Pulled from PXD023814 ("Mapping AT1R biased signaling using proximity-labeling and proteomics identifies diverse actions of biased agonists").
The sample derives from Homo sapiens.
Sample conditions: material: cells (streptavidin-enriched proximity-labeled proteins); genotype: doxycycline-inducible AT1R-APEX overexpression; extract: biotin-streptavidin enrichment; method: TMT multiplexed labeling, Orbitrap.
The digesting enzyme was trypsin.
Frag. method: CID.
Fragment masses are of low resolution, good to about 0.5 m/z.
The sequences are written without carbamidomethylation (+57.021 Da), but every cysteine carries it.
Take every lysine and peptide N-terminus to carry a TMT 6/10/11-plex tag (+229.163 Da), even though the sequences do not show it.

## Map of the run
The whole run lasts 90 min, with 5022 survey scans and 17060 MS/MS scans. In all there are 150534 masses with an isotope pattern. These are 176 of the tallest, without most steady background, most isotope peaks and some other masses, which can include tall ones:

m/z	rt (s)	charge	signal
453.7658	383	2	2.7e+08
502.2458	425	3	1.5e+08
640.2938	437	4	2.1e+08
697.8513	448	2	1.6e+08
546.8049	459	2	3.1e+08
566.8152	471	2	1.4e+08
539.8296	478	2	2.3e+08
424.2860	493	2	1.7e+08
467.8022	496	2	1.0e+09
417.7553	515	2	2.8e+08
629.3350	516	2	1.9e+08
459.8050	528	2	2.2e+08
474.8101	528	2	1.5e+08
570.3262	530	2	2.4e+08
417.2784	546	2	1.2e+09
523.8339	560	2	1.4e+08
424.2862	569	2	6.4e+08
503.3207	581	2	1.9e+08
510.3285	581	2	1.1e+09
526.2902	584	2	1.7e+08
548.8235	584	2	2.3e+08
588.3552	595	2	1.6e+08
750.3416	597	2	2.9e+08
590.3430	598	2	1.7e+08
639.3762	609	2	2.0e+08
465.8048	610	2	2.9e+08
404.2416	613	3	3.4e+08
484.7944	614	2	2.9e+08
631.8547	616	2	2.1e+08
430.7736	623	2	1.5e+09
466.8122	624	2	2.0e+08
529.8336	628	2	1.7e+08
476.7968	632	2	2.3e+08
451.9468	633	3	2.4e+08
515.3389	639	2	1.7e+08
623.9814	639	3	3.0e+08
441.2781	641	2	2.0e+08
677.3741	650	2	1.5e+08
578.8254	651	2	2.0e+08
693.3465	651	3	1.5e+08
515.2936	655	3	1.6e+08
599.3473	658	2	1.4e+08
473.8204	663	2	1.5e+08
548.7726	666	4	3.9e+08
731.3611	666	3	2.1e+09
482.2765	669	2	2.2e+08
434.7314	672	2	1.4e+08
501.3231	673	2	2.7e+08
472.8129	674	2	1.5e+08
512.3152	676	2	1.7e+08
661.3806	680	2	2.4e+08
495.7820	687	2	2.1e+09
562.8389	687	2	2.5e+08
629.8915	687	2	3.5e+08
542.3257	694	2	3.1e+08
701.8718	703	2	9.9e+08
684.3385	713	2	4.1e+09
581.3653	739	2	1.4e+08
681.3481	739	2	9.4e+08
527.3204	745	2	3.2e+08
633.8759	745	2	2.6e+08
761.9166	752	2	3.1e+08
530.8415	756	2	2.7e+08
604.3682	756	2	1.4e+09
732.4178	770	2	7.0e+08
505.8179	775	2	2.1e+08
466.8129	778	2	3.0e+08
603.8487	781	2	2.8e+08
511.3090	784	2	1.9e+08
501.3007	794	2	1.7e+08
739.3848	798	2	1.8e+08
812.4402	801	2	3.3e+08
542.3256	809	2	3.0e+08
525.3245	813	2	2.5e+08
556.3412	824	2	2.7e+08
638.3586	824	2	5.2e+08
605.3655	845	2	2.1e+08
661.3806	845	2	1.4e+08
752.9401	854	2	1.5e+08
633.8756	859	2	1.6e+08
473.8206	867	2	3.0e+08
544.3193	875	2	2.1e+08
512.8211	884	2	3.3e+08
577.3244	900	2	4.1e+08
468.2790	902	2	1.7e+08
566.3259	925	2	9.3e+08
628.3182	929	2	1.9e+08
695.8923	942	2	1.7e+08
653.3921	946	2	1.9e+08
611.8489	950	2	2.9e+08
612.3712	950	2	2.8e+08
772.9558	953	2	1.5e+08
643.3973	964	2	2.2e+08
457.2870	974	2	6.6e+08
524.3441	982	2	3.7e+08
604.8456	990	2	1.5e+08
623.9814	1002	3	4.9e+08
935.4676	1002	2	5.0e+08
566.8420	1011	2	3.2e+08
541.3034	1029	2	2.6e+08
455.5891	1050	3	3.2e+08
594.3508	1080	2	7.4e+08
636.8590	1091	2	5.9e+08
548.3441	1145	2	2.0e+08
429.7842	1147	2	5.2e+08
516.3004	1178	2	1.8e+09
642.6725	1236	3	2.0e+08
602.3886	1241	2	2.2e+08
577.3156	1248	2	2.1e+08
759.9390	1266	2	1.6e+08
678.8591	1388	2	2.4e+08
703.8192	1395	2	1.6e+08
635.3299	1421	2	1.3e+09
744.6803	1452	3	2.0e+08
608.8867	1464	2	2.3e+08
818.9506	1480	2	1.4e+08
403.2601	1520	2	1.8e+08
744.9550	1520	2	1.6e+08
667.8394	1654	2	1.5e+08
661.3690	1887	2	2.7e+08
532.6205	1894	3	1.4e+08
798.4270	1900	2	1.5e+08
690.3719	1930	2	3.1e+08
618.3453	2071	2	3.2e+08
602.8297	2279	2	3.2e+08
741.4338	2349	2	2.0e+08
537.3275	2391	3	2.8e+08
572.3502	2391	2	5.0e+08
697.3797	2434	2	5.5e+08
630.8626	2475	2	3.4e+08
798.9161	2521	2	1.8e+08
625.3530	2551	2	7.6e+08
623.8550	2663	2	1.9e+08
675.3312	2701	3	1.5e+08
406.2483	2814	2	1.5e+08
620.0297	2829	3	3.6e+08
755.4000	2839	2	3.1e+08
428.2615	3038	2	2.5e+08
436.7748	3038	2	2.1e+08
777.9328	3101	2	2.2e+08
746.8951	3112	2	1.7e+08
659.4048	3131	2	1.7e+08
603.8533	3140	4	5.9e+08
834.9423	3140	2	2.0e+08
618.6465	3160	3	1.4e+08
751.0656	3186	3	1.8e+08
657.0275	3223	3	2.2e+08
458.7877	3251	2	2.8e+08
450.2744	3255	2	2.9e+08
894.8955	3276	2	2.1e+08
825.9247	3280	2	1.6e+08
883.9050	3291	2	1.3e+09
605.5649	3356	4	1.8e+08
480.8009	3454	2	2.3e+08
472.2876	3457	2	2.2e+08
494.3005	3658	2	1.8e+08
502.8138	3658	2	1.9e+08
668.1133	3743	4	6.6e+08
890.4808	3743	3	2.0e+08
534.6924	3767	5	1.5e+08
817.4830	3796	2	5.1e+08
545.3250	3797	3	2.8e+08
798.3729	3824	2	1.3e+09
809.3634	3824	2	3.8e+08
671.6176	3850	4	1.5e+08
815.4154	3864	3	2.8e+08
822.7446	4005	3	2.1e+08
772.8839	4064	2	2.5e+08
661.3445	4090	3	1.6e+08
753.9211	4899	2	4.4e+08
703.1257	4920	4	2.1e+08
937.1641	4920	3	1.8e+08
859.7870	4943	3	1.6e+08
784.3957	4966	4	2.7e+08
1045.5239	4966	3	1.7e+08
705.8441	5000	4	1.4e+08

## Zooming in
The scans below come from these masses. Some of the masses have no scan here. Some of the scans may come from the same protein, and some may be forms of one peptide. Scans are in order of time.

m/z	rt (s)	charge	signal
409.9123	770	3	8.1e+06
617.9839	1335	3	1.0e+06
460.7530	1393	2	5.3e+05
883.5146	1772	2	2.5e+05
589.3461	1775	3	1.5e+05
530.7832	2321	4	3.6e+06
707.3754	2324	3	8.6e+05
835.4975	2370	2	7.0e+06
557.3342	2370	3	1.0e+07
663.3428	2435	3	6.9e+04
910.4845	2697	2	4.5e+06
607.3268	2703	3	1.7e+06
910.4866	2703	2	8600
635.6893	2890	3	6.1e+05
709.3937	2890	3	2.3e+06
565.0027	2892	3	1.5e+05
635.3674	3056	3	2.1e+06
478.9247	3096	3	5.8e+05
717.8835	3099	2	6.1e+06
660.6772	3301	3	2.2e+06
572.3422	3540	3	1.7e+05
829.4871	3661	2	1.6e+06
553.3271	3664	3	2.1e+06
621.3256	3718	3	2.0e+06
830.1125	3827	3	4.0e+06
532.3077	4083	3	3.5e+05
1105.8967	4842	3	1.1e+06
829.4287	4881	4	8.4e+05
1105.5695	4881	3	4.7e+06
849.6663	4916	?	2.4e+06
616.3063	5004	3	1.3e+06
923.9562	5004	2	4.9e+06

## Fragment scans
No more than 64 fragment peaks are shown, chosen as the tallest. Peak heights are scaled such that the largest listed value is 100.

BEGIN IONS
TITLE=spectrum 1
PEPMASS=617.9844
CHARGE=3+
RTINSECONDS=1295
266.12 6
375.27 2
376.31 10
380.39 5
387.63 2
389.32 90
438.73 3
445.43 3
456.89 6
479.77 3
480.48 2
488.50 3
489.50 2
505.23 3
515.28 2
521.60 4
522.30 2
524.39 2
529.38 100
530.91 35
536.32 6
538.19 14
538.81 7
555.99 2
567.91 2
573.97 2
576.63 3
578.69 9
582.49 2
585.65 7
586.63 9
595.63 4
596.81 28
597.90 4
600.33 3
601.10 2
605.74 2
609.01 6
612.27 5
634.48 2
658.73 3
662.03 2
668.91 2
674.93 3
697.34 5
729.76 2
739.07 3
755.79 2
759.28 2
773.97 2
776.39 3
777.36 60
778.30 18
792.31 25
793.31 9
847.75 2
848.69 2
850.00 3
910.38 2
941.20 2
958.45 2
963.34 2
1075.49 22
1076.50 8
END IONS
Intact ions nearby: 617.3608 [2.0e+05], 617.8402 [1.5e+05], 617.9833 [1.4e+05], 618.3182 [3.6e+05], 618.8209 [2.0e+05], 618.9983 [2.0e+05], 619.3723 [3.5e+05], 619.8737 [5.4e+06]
Leading candidate: DCSSIPSVPGSCK (prob. 99%)
Source protein: Ephrin type-B receptor 2 (EPHB2, P29323)
Assignments:
* 376.31 = y1
* 536.32 = y2
* 777.36 = y5
* 389.32 = y5^2
* 438.73 = y6^2
* 530.91 = y8^2
* 505.23 = b2
* 792.31 = b5
* 1075.49 = b8
* 538.19 = b8^2
* 586.63 = b9^2
* 958.45 = b7-H2O
* 529.38 = b8-H2O^2
* 729.76 = b12-H2O^2
* 778.30 = y5 13C
* 793.31 = b5 13C
* 1076.50 = b8 13C

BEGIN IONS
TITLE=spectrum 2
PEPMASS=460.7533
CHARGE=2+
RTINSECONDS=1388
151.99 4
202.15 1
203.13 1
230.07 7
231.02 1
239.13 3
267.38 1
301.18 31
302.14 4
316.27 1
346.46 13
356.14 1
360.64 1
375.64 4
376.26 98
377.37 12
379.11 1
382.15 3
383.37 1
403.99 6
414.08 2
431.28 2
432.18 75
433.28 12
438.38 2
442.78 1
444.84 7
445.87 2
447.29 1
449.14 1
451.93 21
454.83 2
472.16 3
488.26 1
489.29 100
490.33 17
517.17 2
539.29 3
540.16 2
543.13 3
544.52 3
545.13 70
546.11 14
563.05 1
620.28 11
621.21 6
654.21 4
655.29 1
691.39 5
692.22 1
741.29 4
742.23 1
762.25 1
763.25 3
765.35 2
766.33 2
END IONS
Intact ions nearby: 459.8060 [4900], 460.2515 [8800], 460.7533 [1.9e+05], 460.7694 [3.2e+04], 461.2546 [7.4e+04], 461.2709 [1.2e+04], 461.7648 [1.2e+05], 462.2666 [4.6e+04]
Leading candidate: no confident match

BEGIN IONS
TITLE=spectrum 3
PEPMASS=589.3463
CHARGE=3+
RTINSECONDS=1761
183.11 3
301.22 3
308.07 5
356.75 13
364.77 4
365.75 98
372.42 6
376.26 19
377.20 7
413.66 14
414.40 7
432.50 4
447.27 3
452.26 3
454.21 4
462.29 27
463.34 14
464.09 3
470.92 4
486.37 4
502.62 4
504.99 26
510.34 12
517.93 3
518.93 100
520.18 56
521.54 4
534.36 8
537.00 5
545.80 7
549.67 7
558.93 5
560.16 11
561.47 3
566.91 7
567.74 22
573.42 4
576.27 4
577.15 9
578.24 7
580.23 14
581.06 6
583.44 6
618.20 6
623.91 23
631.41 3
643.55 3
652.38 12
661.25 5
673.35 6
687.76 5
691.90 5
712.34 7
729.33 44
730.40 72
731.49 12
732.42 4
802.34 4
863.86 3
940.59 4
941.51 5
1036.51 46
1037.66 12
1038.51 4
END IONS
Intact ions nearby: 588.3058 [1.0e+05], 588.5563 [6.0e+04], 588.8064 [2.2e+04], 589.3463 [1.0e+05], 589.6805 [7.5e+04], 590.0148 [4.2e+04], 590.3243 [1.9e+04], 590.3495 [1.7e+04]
Leading candidate: QQENPPLPLGSK (prob. 99%)
Source protein: Kunitz-type protease inhibitor 2 (SPINT2, O43291)
Assignments:
* 376.26 = y1
* 520.18 = y3
* 730.40 = y5
* 365.75 = y5^2
* 940.59 = y7
* 470.92 = y7^2
* 576.27 = y9^2
* 486.37 = b2
* 729.33 = b4
* 1036.51 = b7
* 518.93 = b7^2
* 623.91 = b9^2
* 652.38 = b10^2
* 377.20 = y1 13C
* 731.49 = y5 13C

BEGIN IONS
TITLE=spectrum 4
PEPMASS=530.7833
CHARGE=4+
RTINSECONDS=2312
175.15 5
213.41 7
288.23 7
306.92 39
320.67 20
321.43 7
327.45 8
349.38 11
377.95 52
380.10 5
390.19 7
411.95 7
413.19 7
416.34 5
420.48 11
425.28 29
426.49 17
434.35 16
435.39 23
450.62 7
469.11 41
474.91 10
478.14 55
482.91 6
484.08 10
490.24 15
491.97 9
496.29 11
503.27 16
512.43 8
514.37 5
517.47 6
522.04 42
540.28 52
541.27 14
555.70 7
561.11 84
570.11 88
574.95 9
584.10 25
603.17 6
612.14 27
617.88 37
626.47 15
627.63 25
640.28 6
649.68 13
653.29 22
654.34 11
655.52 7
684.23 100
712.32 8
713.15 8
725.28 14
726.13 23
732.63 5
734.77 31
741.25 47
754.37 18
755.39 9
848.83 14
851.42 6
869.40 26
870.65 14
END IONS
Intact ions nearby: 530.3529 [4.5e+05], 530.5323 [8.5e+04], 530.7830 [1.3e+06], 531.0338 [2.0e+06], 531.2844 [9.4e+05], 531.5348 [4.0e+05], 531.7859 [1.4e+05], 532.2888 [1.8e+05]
Leading candidate: CLHGGLSPSIDTLDHIR (prob. 99%)
Source protein: Serine/threonine-protein phosphatase 2A catalytic subunit alpha isoform (PPP2CA, P67775) (or a close relative)
Assignments:
* 175.15 = y1
* 288.23 = y2
* 425.28 = y3
* 540.28 = y4
* 653.29 = y5
* 869.40 = y7
* 435.39 = y7^2
* 491.97 = y8^2
* 584.10 = y10^2
* 627.63 = y11^2
* 712.32 = y13^2
* 741.25 = y14^2
* 390.19 = b1
* 503.27 = b2
* 640.28 = b3
* 320.67 = b3^2
* 349.38 = b4^2
* 434.35 = b6^2
* 570.11 = b9^2
* 626.47 = b10^2
* 734.77 = b12^2
* 851.42 = y7-H2O
* 482.91 = y8-H2O^2
* 574.95 = y10-H2O^2
* 377.95 = b5^2 or y6^2
* 684.23 = y12^2 or b11^2
* 754.37 = y6 or b5
* 541.27 = y4 13C
* 654.34 = y5 13C

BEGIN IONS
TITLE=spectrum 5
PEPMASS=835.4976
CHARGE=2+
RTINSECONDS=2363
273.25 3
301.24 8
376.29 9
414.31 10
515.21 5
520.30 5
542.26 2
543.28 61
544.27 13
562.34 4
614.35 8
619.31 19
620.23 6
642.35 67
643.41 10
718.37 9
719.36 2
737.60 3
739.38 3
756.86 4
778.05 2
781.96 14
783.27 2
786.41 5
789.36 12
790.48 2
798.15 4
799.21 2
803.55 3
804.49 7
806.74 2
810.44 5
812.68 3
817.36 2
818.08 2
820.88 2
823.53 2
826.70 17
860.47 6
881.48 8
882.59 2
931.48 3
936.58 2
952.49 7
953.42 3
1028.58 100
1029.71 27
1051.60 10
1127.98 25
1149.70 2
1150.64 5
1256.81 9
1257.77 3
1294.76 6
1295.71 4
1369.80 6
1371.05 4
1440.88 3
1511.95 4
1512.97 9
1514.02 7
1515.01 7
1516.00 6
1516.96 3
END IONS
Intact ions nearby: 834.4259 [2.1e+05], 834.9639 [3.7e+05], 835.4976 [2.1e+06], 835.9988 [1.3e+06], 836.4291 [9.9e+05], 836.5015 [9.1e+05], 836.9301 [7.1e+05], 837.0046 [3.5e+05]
Leading candidate: ALEVPAAAVGGEK (prob. 99%)
Source protein: Lethal(2) giant larvae protein homolog 1 (LLGL1, Q15334)
Assignments:
* 376.29 = y1
* 562.34 = y3
* 619.31 = y4
* 718.37 = y5
* 789.36 = y6
* 860.47 = y7
* 931.48 = y8
* 1028.58 = y9
* 1256.81 = y11
* 1369.80 = y12
* 301.24 = b1
* 414.31 = b2
* 543.28 = b3
* 642.35 = b4
* 739.38 = b5
* 810.44 = b6
* 881.48 = b7
* 952.49 = b8
* 1051.60 = b9
* 1294.76 = b12
* 273.25 = a1
* 515.21 = a3
* 614.35 = a4
* 826.70 = precursor-H2O^2
* 620.23 = y4 13C
* 643.41 = b4 13C
* 719.36 = y5 13C
* 790.48 = y6 13C
* 882.59 = b7 13C
* 953.42 = b8 13C
* 1029.71 = y9 13C
* 1257.77 = y11 13C
* 1295.71 = b12 13C

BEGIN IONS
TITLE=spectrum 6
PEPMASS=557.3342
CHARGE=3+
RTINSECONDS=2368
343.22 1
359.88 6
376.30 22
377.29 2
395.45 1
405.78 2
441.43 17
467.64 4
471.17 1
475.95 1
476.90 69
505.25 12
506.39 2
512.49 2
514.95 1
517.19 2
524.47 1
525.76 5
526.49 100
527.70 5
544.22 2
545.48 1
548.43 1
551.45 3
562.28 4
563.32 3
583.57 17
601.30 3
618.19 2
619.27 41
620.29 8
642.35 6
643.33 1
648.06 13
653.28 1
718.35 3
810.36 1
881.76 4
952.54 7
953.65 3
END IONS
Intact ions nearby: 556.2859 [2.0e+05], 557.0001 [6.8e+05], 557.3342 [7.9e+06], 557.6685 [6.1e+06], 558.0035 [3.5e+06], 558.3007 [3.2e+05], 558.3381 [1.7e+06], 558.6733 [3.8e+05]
The same neutral mass as scan 5, in a different charge state and at about the same time. Shared peaks include that scan's b4, b8, y1, y3, y4 and y5.
Leading candidate: ALEVPAAAVGGEK (prob. 99%)
Source protein: Lethal(2) giant larvae protein homolog 1 (LLGL1, Q15334)
Assignments:
* 376.30 = y1
* 505.25 = y2
* 562.28 = y3
* 619.27 = y4
* 718.35 = y5
* 359.88 = y5^2
* 642.35 = b4
* 405.78 = b6^2
* 441.43 = b7^2
* 952.54 = b8
* 476.90 = b8^2
* 526.49 = b9^2
* 583.57 = b11^2
* 648.06 = b12^2
* 544.22 = y3-H2O
* 601.30 = y4-H2O
* 377.29 = y1 13C
* 506.39 = y2 13C
* 620.29 = y4 13C
* 643.33 = b4 13C
* 953.65 = b8 13C

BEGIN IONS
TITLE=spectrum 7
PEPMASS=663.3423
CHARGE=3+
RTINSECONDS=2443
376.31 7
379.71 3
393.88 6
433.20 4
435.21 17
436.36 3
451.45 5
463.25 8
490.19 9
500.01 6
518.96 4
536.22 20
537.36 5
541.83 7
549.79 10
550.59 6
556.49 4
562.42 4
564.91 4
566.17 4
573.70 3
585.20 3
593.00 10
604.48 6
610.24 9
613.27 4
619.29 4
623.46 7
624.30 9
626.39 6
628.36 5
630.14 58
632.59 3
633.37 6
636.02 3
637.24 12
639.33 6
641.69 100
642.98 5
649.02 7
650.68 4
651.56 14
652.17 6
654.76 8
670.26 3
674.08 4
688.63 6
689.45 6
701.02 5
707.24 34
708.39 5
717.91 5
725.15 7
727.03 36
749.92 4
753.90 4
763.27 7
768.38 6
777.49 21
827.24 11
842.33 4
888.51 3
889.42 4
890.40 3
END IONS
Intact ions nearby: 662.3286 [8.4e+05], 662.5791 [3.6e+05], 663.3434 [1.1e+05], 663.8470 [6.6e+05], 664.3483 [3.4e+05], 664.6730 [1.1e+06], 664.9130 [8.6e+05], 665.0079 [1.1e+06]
Leading candidate: TCDTPPPLNNLTPYR (prob. 90%)
Source protein: Actin-binding protein WASF2 (WASF2, Q9Y6W5)
Assignments:
* 435.21 = y3
* 536.22 = y4
* 763.27 = y6
* 593.00 = y10^2
* 641.69 = y11^2
* 707.24 = b4
* 727.03 = b11^2
* 777.49 = b12^2
* 436.36 = y3 13C
* 537.36 = y4 13C
* 708.39 = b4 13C

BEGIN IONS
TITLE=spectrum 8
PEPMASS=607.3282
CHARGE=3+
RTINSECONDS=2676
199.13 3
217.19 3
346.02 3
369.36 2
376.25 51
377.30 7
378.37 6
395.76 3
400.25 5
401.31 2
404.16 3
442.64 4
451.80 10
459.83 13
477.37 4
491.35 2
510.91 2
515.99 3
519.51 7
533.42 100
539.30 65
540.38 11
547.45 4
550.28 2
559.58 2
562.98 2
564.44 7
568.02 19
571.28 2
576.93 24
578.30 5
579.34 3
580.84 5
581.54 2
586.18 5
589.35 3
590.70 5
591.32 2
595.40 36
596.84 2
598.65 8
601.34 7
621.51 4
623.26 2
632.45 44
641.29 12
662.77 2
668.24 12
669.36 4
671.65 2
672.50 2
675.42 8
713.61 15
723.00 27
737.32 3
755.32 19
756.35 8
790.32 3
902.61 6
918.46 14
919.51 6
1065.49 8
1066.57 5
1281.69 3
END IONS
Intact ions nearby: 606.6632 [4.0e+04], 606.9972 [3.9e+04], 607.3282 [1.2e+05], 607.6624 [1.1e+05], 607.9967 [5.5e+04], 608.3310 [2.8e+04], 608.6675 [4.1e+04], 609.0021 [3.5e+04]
Leading candidate: AVFQDQFSEYK (prob. 99%)
Source protein: MARVEL domain-containing protein 2 (MARVELD2, Q8N4S9)
Assignments:
* 376.25 = y1
* 539.30 = y2
* 668.24 = y3
* 755.32 = y4
* 451.80 = y5^2
* 515.99 = y6^2
* 400.25 = b2
* 547.45 = b3
* 675.42 = b4
* 790.32 = b5
* 395.76 = b5^2
* 918.46 = b6
* 459.83 = b6^2
* 1065.49 = b7
* 533.42 = b7^2
* 576.93 = b8^2
* 1281.69 = b9
* 641.29 = b9^2
* 723.00 = b10^2
* 568.02 = b8-H2O^2
* 632.45 = b9-H2O^2
* 377.30 = y1 13C
* 540.38 = y2 13C
* 669.36 = y3 13C
* 756.35 = y4 13C
* 919.51 = b6 13C
* 1066.57 = b7 13C

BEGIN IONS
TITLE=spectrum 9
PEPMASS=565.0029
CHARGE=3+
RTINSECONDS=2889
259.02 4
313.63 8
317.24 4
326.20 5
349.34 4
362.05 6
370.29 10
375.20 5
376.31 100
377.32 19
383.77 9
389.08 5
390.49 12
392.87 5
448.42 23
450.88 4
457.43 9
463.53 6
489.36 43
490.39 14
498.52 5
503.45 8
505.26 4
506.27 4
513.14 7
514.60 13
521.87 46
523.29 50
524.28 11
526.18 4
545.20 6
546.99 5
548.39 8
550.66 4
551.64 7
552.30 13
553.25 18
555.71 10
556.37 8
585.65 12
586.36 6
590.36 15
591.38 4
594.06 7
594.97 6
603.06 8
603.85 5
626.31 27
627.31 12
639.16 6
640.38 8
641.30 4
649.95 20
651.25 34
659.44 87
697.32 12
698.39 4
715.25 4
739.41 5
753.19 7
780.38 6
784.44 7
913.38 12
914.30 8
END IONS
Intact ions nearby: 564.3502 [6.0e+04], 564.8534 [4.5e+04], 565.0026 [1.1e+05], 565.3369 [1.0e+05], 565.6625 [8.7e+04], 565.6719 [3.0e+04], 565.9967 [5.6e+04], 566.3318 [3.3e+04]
Leading candidate: AVLIASEEQFK (prob. 99%)
Source protein: Lethal(2) giant larvae protein homolog 1 (LLGL1, Q15334)
Assignments:
* 376.31 = y1
* 523.29 = y2
* 651.25 = y3
* 780.38 = y4
* 626.31 = b4
* 313.63 = b4^2
* 697.32 = b5
* 784.44 = b6
* 913.38 = b7
* 457.43 = b7^2
* 521.87 = b8^2
* 585.65 = b9^2
* 659.44 = b10^2
* 383.77 = b6-H2O^2
* 377.32 = y1 13C
* 524.28 = y2 13C
* 627.31 = b4 13C
* 698.39 = b5 13C
* 914.30 = b7 13C

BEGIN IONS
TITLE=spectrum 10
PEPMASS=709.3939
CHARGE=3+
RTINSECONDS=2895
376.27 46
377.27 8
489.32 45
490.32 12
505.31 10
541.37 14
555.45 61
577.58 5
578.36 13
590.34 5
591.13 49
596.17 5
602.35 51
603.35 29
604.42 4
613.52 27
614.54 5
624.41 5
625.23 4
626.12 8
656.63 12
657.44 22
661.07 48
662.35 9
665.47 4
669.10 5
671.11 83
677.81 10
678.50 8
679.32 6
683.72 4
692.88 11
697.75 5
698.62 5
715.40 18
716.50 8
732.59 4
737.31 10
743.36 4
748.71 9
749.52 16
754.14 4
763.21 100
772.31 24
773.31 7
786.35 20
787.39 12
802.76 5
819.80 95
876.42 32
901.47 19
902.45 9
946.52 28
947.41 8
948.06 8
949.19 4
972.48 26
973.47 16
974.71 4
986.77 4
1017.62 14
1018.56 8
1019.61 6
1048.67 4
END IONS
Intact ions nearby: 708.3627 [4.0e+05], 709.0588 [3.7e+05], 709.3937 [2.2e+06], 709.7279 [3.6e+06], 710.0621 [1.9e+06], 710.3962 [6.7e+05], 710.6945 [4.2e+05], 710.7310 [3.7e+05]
Leading candidate: NLAEDEAHACAILIK (prob. 99%)
Source protein: Lethal(2) giant larvae protein homolog 1 (LLGL1, Q15334)
Assignments:
* 376.27 = y1
* 489.32 = y2
* 602.35 = y3
* 715.40 = y4
* 786.35 = y5
* 946.52 = y6
* 1017.62 = y7
* 613.52 = y9^2
* 677.81 = y10^2
* 657.44 = b4
* 772.31 = b5
* 901.47 = b6
* 972.48 = b7
* 555.45 = b8^2
* 591.13 = b9^2
* 671.11 = b10^2
* 763.21 = b12^2
* 819.80 = b13^2
* 876.42 = b14^2
* 377.27 = y1 13C
* 490.32 = y2 13C
* 716.50 = y4 13C
* 773.31 = b5 13C
* 787.39 = y5 13C
* 902.45 = b6 13C
* 947.41 = y6 13C
* 973.47 = b7 13C
* 1018.56 = y7 13C

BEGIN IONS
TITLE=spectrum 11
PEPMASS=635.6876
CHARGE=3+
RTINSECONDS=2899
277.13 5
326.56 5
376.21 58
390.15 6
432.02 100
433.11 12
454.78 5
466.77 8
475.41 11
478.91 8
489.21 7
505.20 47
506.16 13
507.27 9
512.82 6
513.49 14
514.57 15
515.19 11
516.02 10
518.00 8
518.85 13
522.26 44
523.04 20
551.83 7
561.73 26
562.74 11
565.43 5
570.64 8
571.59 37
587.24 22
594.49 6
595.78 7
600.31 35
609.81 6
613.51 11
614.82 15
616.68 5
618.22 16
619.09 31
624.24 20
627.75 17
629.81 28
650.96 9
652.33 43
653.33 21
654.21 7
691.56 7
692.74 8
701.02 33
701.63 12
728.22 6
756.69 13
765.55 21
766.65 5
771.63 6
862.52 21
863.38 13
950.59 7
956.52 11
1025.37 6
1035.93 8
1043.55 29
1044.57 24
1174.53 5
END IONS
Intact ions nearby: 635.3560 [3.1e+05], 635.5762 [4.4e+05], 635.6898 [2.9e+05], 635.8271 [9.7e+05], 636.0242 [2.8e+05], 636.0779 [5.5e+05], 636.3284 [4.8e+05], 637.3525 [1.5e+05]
Leading candidate: IGNVNDNSPLFEK (prob. 99%)
Source protein: Protocadherin Fat 3 (FAT3, Q8TDW7)
Assignments:
* 376.21 = y1
* 505.20 = y2
* 652.33 = y3
* 862.52 = y5
* 432.02 = y5^2
* 475.41 = y6^2
* 613.51 = b4
* 956.52 = b7
* 478.91 = b7^2
* 1043.55 = b8
* 522.26 = b8^2
* 627.75 = b10^2
* 701.02 = b11^2
* 513.49 = b8-H2O^2
* 756.69 = b12-H2O^2
* 765.55 = y4 or b12^2
* 629.81 = precursor-H2O^3
* 506.16 = y2 13C
* 653.33 = y3 13C
* 863.38 = y5 13C
* 1044.57 = b8 13C

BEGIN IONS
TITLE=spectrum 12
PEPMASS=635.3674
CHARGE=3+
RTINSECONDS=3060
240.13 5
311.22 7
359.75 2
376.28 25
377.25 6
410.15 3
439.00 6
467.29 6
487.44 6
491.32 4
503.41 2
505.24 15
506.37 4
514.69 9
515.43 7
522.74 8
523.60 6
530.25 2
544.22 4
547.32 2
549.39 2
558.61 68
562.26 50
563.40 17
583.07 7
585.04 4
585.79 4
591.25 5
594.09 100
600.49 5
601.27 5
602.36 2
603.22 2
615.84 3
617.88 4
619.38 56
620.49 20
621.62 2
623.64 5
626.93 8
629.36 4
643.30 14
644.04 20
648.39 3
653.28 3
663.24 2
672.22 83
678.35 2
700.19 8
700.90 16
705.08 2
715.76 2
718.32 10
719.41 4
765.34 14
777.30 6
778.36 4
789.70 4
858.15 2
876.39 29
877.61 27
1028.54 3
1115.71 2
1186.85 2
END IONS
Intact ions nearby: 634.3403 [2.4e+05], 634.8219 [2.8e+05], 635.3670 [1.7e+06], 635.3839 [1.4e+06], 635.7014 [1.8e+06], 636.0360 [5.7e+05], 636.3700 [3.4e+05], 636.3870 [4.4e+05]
Compared with scan 6, the neutral mass is about 234.10 Da heavier. Recurring here: scan 6's y1, y2, y3, y4 and y5. Moved by the same mass, divided by the ion's charge: that scan's b4 to 876.39 (b6 here), b6^2 to 522.74 (b8^2 here), b7^2 to 558.61 (b9^2 here), b8^2 to 594.09 (b10^2 here), b9^2 to 643.30 (b11^2 here).
Leading candidate: AYALEVPAAAVGGEK (prob. 99%)
Source protein: Lethal(2) giant larvae protein homolog 1 (LLGL1, Q15334)
Assignments:
* 376.28 = y1
* 505.24 = y2
* 562.26 = y3
* 619.38 = y4
* 718.32 = y5
* 1028.54 = y9
* 514.69 = y9^2
* 648.39 = b4
* 777.30 = b5
* 876.39 = b6
* 522.74 = b8^2
* 558.61 = b9^2
* 594.09 = b10^2
* 643.30 = b11^2
* 672.22 = b12^2
* 765.34 = b14^2
* 544.22 = y3-H2O
* 601.27 = y4-H2O
* 377.25 = y1 13C
* 506.37 = y2 13C
* 563.40 = y3 13C
* 620.49 = y4 13C
* 719.41 = y5 13C
* 778.36 = b5 13C

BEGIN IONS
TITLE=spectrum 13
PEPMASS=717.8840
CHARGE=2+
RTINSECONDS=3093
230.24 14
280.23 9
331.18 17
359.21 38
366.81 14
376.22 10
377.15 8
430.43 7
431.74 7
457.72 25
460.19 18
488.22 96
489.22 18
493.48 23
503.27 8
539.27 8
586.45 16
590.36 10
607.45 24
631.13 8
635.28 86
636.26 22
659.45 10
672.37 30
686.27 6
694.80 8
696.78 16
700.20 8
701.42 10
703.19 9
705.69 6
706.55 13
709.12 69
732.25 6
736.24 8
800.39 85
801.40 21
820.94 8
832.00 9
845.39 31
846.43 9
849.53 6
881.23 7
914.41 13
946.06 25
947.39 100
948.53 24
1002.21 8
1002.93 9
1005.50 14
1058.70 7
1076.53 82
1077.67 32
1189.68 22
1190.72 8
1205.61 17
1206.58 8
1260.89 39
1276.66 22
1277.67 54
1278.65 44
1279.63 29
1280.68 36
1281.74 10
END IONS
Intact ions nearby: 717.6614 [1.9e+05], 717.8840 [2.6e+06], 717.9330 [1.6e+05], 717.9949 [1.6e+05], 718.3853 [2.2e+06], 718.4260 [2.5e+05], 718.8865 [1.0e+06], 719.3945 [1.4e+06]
Leading candidate: EEFPLCALAR (prob. 99%)
Source protein: F-box only protein 17 (FBXO17, Q96EF6)
Assignments:
* 430.43 = y4
* 590.36 = y5
* 800.39 = y7
* 947.39 = y8
* 1076.53 = y9
* 488.22 = b2
* 635.28 = b3
* 732.25 = b4
* 845.39 = b5
* 1005.50 = b6
* 1189.68 = b8
* 686.27 = y6-NH3
* 331.18 = a1
* 460.19 = a2
* 607.45 = a3
* 359.21 = y3 or b1
* 709.12 = precursor-H2O^2
* 489.22 = b2 13C
* 636.26 = b3 13C
* 801.40 = y7 13C
* 846.43 = b5 13C
* 948.53 = y8 13C
* 1077.67 = y9 13C
* 1190.72 = b8 13C

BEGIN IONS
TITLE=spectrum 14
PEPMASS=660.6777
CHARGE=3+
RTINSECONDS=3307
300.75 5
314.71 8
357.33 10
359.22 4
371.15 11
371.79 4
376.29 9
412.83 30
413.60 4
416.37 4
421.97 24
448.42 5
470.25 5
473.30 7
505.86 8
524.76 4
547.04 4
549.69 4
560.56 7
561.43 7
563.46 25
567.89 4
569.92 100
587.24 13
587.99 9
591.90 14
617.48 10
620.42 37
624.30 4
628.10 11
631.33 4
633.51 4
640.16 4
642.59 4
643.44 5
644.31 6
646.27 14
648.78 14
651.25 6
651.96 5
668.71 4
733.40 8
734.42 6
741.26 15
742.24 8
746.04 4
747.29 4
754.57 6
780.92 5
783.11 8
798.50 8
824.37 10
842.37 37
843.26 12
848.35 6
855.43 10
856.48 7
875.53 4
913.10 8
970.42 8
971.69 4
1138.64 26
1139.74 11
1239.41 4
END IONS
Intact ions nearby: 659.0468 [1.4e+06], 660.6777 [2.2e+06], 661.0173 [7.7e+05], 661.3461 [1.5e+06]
Leading candidate: GHGFITPADGGPDIFLH (prob. 99%)
Source protein: Calcium-regulated heat-stable protein 1 (CARHSP1, Q9Y2V2)
Assignments:
* 644.31 = y5
* 798.50 = y7
* 855.43 = y8
* 970.42 = y9
* 1138.64 = y11
* 569.92 = y11^2
* 628.10 = b4
* 314.71 = b4^2
* 842.37 = b6
* 421.97 = b6^2
* 470.25 = b7^2
* 505.86 = b8^2
* 563.46 = b9^2
* 591.90 = b10^2
* 668.71 = b12^2
* 913.10 = b16^2
* 824.37 = b6-H2O
* 371.15 = b5^2 or y6^2
* 620.42 = y12^2 or b11^2
* 741.26 = y6 or b5
* 843.26 = b6 13C
* 1139.74 = y11 13C

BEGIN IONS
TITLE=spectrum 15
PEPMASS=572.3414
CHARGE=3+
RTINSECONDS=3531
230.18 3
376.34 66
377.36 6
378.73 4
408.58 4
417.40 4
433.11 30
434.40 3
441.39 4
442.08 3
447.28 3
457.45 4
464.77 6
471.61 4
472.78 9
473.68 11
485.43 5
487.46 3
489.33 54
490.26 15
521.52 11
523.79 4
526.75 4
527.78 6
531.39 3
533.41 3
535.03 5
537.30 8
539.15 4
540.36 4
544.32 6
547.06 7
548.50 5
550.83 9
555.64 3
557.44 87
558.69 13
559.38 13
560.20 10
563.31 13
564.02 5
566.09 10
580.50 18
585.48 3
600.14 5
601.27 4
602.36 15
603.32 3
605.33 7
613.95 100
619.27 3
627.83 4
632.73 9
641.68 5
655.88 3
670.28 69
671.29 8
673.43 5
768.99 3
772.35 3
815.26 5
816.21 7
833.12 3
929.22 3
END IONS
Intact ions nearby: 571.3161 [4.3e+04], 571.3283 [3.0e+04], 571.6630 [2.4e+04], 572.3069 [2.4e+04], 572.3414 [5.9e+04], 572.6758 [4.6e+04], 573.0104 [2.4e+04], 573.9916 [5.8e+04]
Leading candidate: QENDVINAILK (prob. 99%)
Source protein: Ral GTPase-activating protein subunit alpha-1 (RALGAPA1, Q6GYQ0)
Assignments:
* 376.34 = y1
* 489.33 = y2
* 602.36 = y3
* 673.43 = y4
* 815.26 = b5
* 521.52 = b7^2
* 557.44 = b8^2
* 613.95 = b9^2
* 670.28 = b10^2
* 377.36 = y1 13C
* 490.26 = y2 13C
* 603.32 = y3 13C

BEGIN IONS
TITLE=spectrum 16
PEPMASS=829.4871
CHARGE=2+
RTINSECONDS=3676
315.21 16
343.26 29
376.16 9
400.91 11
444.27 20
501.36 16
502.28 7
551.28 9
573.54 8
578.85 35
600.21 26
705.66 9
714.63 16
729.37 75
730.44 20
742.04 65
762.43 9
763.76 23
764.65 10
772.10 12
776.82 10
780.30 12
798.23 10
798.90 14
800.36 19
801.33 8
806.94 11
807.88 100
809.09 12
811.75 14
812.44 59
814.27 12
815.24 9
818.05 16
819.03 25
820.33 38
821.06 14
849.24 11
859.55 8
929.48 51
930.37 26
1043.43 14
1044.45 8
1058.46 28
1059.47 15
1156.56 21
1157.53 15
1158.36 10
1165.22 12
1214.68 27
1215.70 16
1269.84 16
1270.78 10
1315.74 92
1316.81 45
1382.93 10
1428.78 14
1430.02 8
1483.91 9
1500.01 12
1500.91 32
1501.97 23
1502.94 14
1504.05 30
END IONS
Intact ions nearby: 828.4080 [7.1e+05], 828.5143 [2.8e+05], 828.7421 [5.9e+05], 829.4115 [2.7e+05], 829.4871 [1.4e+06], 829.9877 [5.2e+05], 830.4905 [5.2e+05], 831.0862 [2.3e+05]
Leading candidate: ITGVEAENLLLTR (prob. 99%)
Source protein: Tyrosine-protein phosphatase non-receptor type 11 (PTPN11, Q06124)
Assignments:
* 929.48 = y8
* 1058.46 = y9
* 1214.68 = y11
* 1315.74 = y12
* 343.26 = b1
* 444.27 = b2
* 501.36 = b3
* 600.21 = b4
* 800.36 = b6
* 1043.43 = b8
* 1156.56 = b9
* 1269.84 = b10
* 1382.93 = b11
* 1483.91 = b12
* 315.21 = a1
* 729.37 = y6 or b5
* 820.33 = precursor-H2O^2
* 801.33 = b6 13C
* 930.37 = y8 13C
* 1044.45 = b8 13C
* 1059.47 = y9 13C
* 1215.70 = y11 13C
* 1270.78 = b10 13C
* 1316.81 = y12 13C

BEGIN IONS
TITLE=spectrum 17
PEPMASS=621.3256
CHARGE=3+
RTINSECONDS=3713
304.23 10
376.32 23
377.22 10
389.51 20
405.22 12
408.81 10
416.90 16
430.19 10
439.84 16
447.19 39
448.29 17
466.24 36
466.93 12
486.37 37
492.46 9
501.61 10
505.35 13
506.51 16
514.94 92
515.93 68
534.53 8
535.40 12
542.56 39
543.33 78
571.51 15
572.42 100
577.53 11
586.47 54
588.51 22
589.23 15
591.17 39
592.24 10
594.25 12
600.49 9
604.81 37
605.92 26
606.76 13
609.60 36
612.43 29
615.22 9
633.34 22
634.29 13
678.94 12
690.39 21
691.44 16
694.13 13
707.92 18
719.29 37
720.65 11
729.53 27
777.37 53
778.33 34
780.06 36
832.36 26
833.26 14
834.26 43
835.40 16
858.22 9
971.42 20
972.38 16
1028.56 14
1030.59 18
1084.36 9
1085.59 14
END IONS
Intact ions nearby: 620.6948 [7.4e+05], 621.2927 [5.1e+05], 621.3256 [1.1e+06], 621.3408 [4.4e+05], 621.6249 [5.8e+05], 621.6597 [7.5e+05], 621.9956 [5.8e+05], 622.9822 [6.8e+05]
Leading candidate: FSASPDPVLQWTER (prob. 99%)
Source protein: F-box only protein 17 (FBXO17, Q96EF6)
Assignments:
* 405.22 = y3
* 591.17 = y4
* 832.36 = y6
* 1028.56 = y8
* 514.94 = y8^2
* 834.26 = b6
* 1030.59 = b8
* 729.53 = b11^2
* 780.06 = b12^2
* 594.25 = a4
* 466.24 = y7^2 or b7^2
* 572.42 = b9^2 or y9^2
* 719.29 = y5 or b5
* 592.24 = y4 13C
* 833.26 = y6 13C
* 835.40 = b6 13C

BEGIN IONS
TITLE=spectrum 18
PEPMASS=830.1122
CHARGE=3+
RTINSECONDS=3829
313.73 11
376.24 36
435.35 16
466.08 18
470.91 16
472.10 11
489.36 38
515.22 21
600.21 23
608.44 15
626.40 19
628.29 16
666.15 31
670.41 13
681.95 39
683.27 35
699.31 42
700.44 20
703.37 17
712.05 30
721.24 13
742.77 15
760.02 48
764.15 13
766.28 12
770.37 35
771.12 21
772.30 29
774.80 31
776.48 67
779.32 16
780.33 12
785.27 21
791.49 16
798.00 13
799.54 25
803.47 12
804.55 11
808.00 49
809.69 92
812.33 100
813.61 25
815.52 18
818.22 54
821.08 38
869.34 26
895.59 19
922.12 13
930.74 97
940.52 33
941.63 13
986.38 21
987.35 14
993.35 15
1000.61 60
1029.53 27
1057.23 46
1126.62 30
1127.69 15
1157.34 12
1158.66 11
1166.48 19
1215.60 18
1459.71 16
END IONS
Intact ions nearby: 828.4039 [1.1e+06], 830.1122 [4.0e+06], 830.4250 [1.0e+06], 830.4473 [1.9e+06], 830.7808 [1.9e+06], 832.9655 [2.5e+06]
Leading candidate: IEQVIGAGEFGEVCSGHLK (prob. 99%)
Source protein: Ephrin type-B receptor 2 (EPHB2, P29323)
Assignments:
* 376.24 = y1
* 489.36 = y2
* 626.40 = y3
* 313.73 = y3^2
* 683.27 = y4
* 770.37 = y5
* 930.74 = y6
* 1029.53 = y7
* 515.22 = y7^2
* 1158.66 = y8
* 1215.60 = y9
* 681.95 = y10^2
* 774.80 = y12^2
* 895.59 = y15^2
* 600.21 = b3
* 699.31 = b4
* 812.33 = b5
* 869.34 = b6
* 940.52 = b7
* 1126.62 = b9
* 666.15 = b11^2
* 1459.71 = b12
* 1000.61 = b17^2
* 1057.23 = b18^2
* 628.29 = b10-H2O^2
* 771.12 = b13-H2O^2
* 608.44 = y9^2 or y3-H2O
* 700.44 = b4 13C
* 941.63 = b7 13C
* 1127.69 = b9 13C

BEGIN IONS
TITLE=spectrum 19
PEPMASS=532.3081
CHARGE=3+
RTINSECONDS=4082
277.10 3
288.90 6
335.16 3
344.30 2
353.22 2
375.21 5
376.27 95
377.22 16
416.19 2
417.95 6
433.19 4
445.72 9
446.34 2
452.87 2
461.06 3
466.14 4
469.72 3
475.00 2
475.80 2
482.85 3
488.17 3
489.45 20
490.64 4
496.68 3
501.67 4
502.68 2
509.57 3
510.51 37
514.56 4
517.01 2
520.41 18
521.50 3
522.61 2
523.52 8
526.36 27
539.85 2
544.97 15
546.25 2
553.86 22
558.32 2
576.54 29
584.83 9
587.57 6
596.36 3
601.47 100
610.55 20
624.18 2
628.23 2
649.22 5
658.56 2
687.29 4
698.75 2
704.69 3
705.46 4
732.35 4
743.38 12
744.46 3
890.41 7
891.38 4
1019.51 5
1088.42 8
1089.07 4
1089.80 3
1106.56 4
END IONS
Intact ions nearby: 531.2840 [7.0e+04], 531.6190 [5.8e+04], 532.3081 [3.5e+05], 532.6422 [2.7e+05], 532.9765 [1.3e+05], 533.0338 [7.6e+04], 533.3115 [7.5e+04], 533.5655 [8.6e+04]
Leading candidate: LGLDDFESLK (prob. 99%)
Source protein: Serine/threonine-protein kinase 38-like (STK38L, Q9Y2H1)
Assignments:
* 376.27 = y1
* 489.45 = y2
* 576.54 = y3
* 705.46 = y4
* 743.38 = b5
* 890.41 = b6
* 445.72 = b6^2
* 1019.51 = b7
* 510.51 = b7^2
* 1106.56 = b8
* 553.86 = b8^2
* 610.55 = b9^2
* 558.32 = y3-H2O
* 544.97 = b8-H2O^2
* 601.47 = b9-H2O^2
* 526.36 = precursor-H2O^3
* 377.22 = y1 13C
* 490.64 = y2 13C
* 744.46 = b5 13C
* 891.38 = b6 13C

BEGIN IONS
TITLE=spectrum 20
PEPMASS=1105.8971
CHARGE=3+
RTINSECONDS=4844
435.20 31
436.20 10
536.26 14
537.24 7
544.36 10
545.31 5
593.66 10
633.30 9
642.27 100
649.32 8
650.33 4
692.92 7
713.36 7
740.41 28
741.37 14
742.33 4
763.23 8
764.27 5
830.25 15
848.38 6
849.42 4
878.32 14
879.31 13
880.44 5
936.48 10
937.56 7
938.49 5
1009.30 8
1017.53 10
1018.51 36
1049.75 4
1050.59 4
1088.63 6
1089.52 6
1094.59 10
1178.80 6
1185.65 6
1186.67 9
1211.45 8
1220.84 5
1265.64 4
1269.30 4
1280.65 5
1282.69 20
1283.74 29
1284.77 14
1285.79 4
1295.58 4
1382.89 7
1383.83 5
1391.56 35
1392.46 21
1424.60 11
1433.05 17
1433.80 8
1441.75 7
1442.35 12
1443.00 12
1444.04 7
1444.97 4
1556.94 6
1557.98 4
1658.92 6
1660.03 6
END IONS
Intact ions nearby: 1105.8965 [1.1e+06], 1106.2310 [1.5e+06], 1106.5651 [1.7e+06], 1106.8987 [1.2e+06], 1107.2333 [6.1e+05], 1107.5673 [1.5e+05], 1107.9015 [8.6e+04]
Leading candidate: NSLPVPVLETYNTCDTPPPLNN(deam)LTPYR (prob. 50%); alternatively NSLPVPVLETYNTCDTPPPLN(deam)NLTPYR (prob. 40%)
The site of the modification is ambiguous.
Source protein: Actin-binding protein WASF2 (WASF2, Q9Y6W5)
Assignments (first sequence):
* 435.20 = y3
* 536.26 = y4
* 649.32 = y5
* 878.32 = y7
* 1088.63 = y9
* 1185.65 = y10
* 593.66 = y10^2
* 1282.69 = y11
* 642.27 = y11^2
* 1658.92 = y14
* 830.25 = y14^2
* 1018.51 = y17^2
* 544.36 = b3
* 740.41 = b5
* 936.48 = b7
* 1049.75 = b8
* 1178.80 = b9
* 1556.94 = b12
* 1017.53 = b16^2
* 1265.64 = y11-NH3
* 1443.00 = y25^2 or b11
* 436.20 = y3 13C
* 650.33 = y5 13C
* 741.37 = b5 13C
* 1557.98 = b12 13C
* 1660.03 = y14 13C

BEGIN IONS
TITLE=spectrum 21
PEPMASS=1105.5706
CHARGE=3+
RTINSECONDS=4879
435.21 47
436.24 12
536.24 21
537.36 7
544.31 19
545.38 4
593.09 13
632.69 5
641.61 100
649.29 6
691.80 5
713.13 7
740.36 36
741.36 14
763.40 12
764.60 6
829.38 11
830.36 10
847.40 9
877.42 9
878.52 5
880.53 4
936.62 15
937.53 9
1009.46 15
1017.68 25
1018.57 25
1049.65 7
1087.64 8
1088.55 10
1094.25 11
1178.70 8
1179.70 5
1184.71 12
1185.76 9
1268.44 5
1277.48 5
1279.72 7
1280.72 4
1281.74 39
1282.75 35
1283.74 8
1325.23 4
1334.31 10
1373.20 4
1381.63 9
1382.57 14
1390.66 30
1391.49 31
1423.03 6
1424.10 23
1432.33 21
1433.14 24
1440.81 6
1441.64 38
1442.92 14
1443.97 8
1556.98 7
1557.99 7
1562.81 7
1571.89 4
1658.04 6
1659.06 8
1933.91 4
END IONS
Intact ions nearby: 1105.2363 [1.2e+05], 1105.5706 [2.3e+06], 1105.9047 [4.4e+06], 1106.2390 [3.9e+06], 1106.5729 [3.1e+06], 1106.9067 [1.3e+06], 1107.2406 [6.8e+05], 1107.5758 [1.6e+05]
Compared with scan 7, the neutral mass is about 1326.68 Da heavier. The peaks in common include that scan's y3, y4, y6 and y10^2. Moved by the same mass, divided by the ion's charge: that scan's b11^2 to 1390.66 (b23^2 here), b12^2 to 1440.81 (b24^2 here).
Leading candidate: NSLPVPVLETYNTCDTPPPLNNLTPYR (prob. 99%)
Source protein: Actin-binding protein WASF2 (WASF2, Q9Y6W5)
Assignments:
* 435.21 = y3
* 536.24 = y4
* 649.29 = y5
* 763.40 = y6
* 877.42 = y7
* 1087.64 = y9
* 1184.71 = y10
* 593.09 = y10^2
* 1281.74 = y11
* 1382.57 = y12
* 691.80 = y12^2
* 1018.57 = y17^2
* 544.31 = b3
* 740.36 = b5
* 936.62 = b7
* 1049.65 = b8
* 1178.70 = b9
* 1279.72 = b10
* 1556.98 = b12
* 1658.04 = b13
* 1017.68 = b16^2
* 1390.66 = b23^2
* 1440.81 = b24^2
* 641.61 = y11^2 or b4
* 829.38 = y14^2 or b13^2
* 1381.63 = b23-H2O^2 or b23-NH3^2
* 1442.92 = y25^2 or b11
* 436.24 = y3 13C
* 537.36 = y4 13C
* 545.38 = b3 13C
* 741.36 = b5 13C
* 764.60 = y6 13C
* 878.52 = y7 13C
* 937.53 = b7 13C
* 1179.70 = b9 13C
* 1185.76 = y10 13C
* 1280.72 = b10 13C
* 1282.75 = y11 13C
* 1557.99 = b12 13C

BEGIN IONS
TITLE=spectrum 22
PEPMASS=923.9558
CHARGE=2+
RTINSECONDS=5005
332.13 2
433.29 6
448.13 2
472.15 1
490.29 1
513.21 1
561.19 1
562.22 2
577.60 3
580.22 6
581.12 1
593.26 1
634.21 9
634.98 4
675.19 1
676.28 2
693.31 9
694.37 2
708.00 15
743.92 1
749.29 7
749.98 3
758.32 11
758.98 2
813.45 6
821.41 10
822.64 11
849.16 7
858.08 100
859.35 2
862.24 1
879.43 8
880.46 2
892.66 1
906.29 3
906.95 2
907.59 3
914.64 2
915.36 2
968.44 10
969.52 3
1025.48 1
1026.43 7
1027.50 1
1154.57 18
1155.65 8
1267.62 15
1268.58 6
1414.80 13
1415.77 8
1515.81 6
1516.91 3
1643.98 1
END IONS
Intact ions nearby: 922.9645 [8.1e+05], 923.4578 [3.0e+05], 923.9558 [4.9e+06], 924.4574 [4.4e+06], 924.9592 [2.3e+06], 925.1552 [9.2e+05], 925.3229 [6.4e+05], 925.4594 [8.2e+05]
Leading candidate: YAEDIFGELFTQAN (prob. 99%)
Source protein: Actin-binding protein WASF2 (WASF2, Q9Y6W5)
Assignments:
* 332.13 = y3
* 433.29 = y4
* 580.22 = y5
* 693.31 = y6
* 879.43 = y8
* 1026.43 = y9
* 593.26 = b3
* 821.41 = b5
* 968.44 = b6
* 1025.48 = b7
* 1154.57 = b8
* 1267.62 = b9
* 1414.80 = b10
* 1515.81 = b11
* 858.08 = b13^2
* 581.12 = y5 13C
* 694.37 = y6 13C
* 880.46 = y8 13C
* 969.52 = b6 13C
* 1027.50 = y9 13C
* 1155.65 = b8 13C
* 1268.58 = b9 13C
* 1415.77 = b10 13C
* 1516.91 = b11 13C

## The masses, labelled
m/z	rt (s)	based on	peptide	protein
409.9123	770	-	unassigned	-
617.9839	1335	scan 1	DCSSIPSVPGSCK	EPHB2
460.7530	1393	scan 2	unassigned	-
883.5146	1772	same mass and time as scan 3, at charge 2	QQENPPLPLGSK	SPINT2
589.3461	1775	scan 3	QQENPPLPLGSK	SPINT2
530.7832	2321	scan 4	CLHGGLSPSIDTLDHIR	PPP2CA (or a close relative)
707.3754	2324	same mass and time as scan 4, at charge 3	CLHGGLSPSIDTLDHIR	PPP2CA (or a close relative)
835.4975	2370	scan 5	ALEVPAAAVGGEK	LLGL1
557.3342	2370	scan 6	ALEVPAAAVGGEK	LLGL1
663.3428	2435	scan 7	TCDTPPPLNNLTPYR	WASF2
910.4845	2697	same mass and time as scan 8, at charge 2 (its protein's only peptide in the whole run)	AVFQDQFSEYK	MARVELD2 (rests on one peptide)
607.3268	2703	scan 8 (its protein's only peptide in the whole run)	AVFQDQFSEYK	MARVELD2 (rests on one peptide)
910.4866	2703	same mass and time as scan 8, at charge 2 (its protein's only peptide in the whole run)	AVFQDQFSEYK	MARVELD2 (rests on one peptide)
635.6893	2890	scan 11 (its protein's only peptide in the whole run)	IGNVNDNSPLFEK	FAT3 (rests on one peptide)
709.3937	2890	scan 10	NLAEDEAHACAILIK	LLGL1
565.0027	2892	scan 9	AVLIASEEQFK	LLGL1
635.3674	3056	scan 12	AYALEVPAAAVGGEK	LLGL1
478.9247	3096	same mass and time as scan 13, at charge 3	EEFPLCALAR	FBXO17
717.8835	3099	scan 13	EEFPLCALAR	FBXO17
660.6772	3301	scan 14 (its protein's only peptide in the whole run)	GHGFITPADGGPDIFLH	CARHSP1 (rests on one peptide)
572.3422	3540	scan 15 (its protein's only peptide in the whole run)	QENDVINAILK	RALGAPA1 (rests on one peptide)
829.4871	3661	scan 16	ITGVEAENLLLTR	PTPN11
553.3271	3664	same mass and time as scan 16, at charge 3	ITGVEAENLLLTR	PTPN11
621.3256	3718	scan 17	FSASPDPVLQWTER	FBXO17
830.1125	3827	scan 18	IEQVIGAGEFGEVCSGHLK	EPHB2
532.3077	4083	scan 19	LGLDDFESLK	STK38L
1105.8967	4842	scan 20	NSLPVPVLETYNTCDTPPPLNN(deam)LTPYR (site uncertain)	WASF2
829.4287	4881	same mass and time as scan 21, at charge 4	NSLPVPVLETYNTCDTPPPLNNLTPYR	WASF2
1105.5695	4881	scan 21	NSLPVPVLETYNTCDTPPPLNNLTPYR	WASF2
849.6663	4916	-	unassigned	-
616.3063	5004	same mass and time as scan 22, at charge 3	YAEDIFGELFTQAN	WASF2
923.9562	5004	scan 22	YAEDIFGELFTQAN	WASF2

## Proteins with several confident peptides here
- Scans 1 and 18: 2 peptides of Ephrin type-B receptor 2 (EPHB2, P29323). These scans cover residues 96-108 and 623-641 of its 1055 residues.
- Scans 5, 6, 9, 10 and 12: 4 peptides of Lethal(2) giant larvae protein homolog 1 (LLGL1, Q15334). These scans cover residues 754-768, 824-834 and 1050-1064 of its 1064 residues.
- Scans 7, 20, 21 and 22: 3 peptides of Actin-binding protein WASF2 (WASF2, Q9Y6W5). These scans cover residues 46-59 and 114-140 of its 498 residues.
- Scans 13 and 17: 2 peptides of F-box only protein 17 (FBXO17, Q96EF6). These scans cover residues 89-98 and 214-227 of its 278 residues.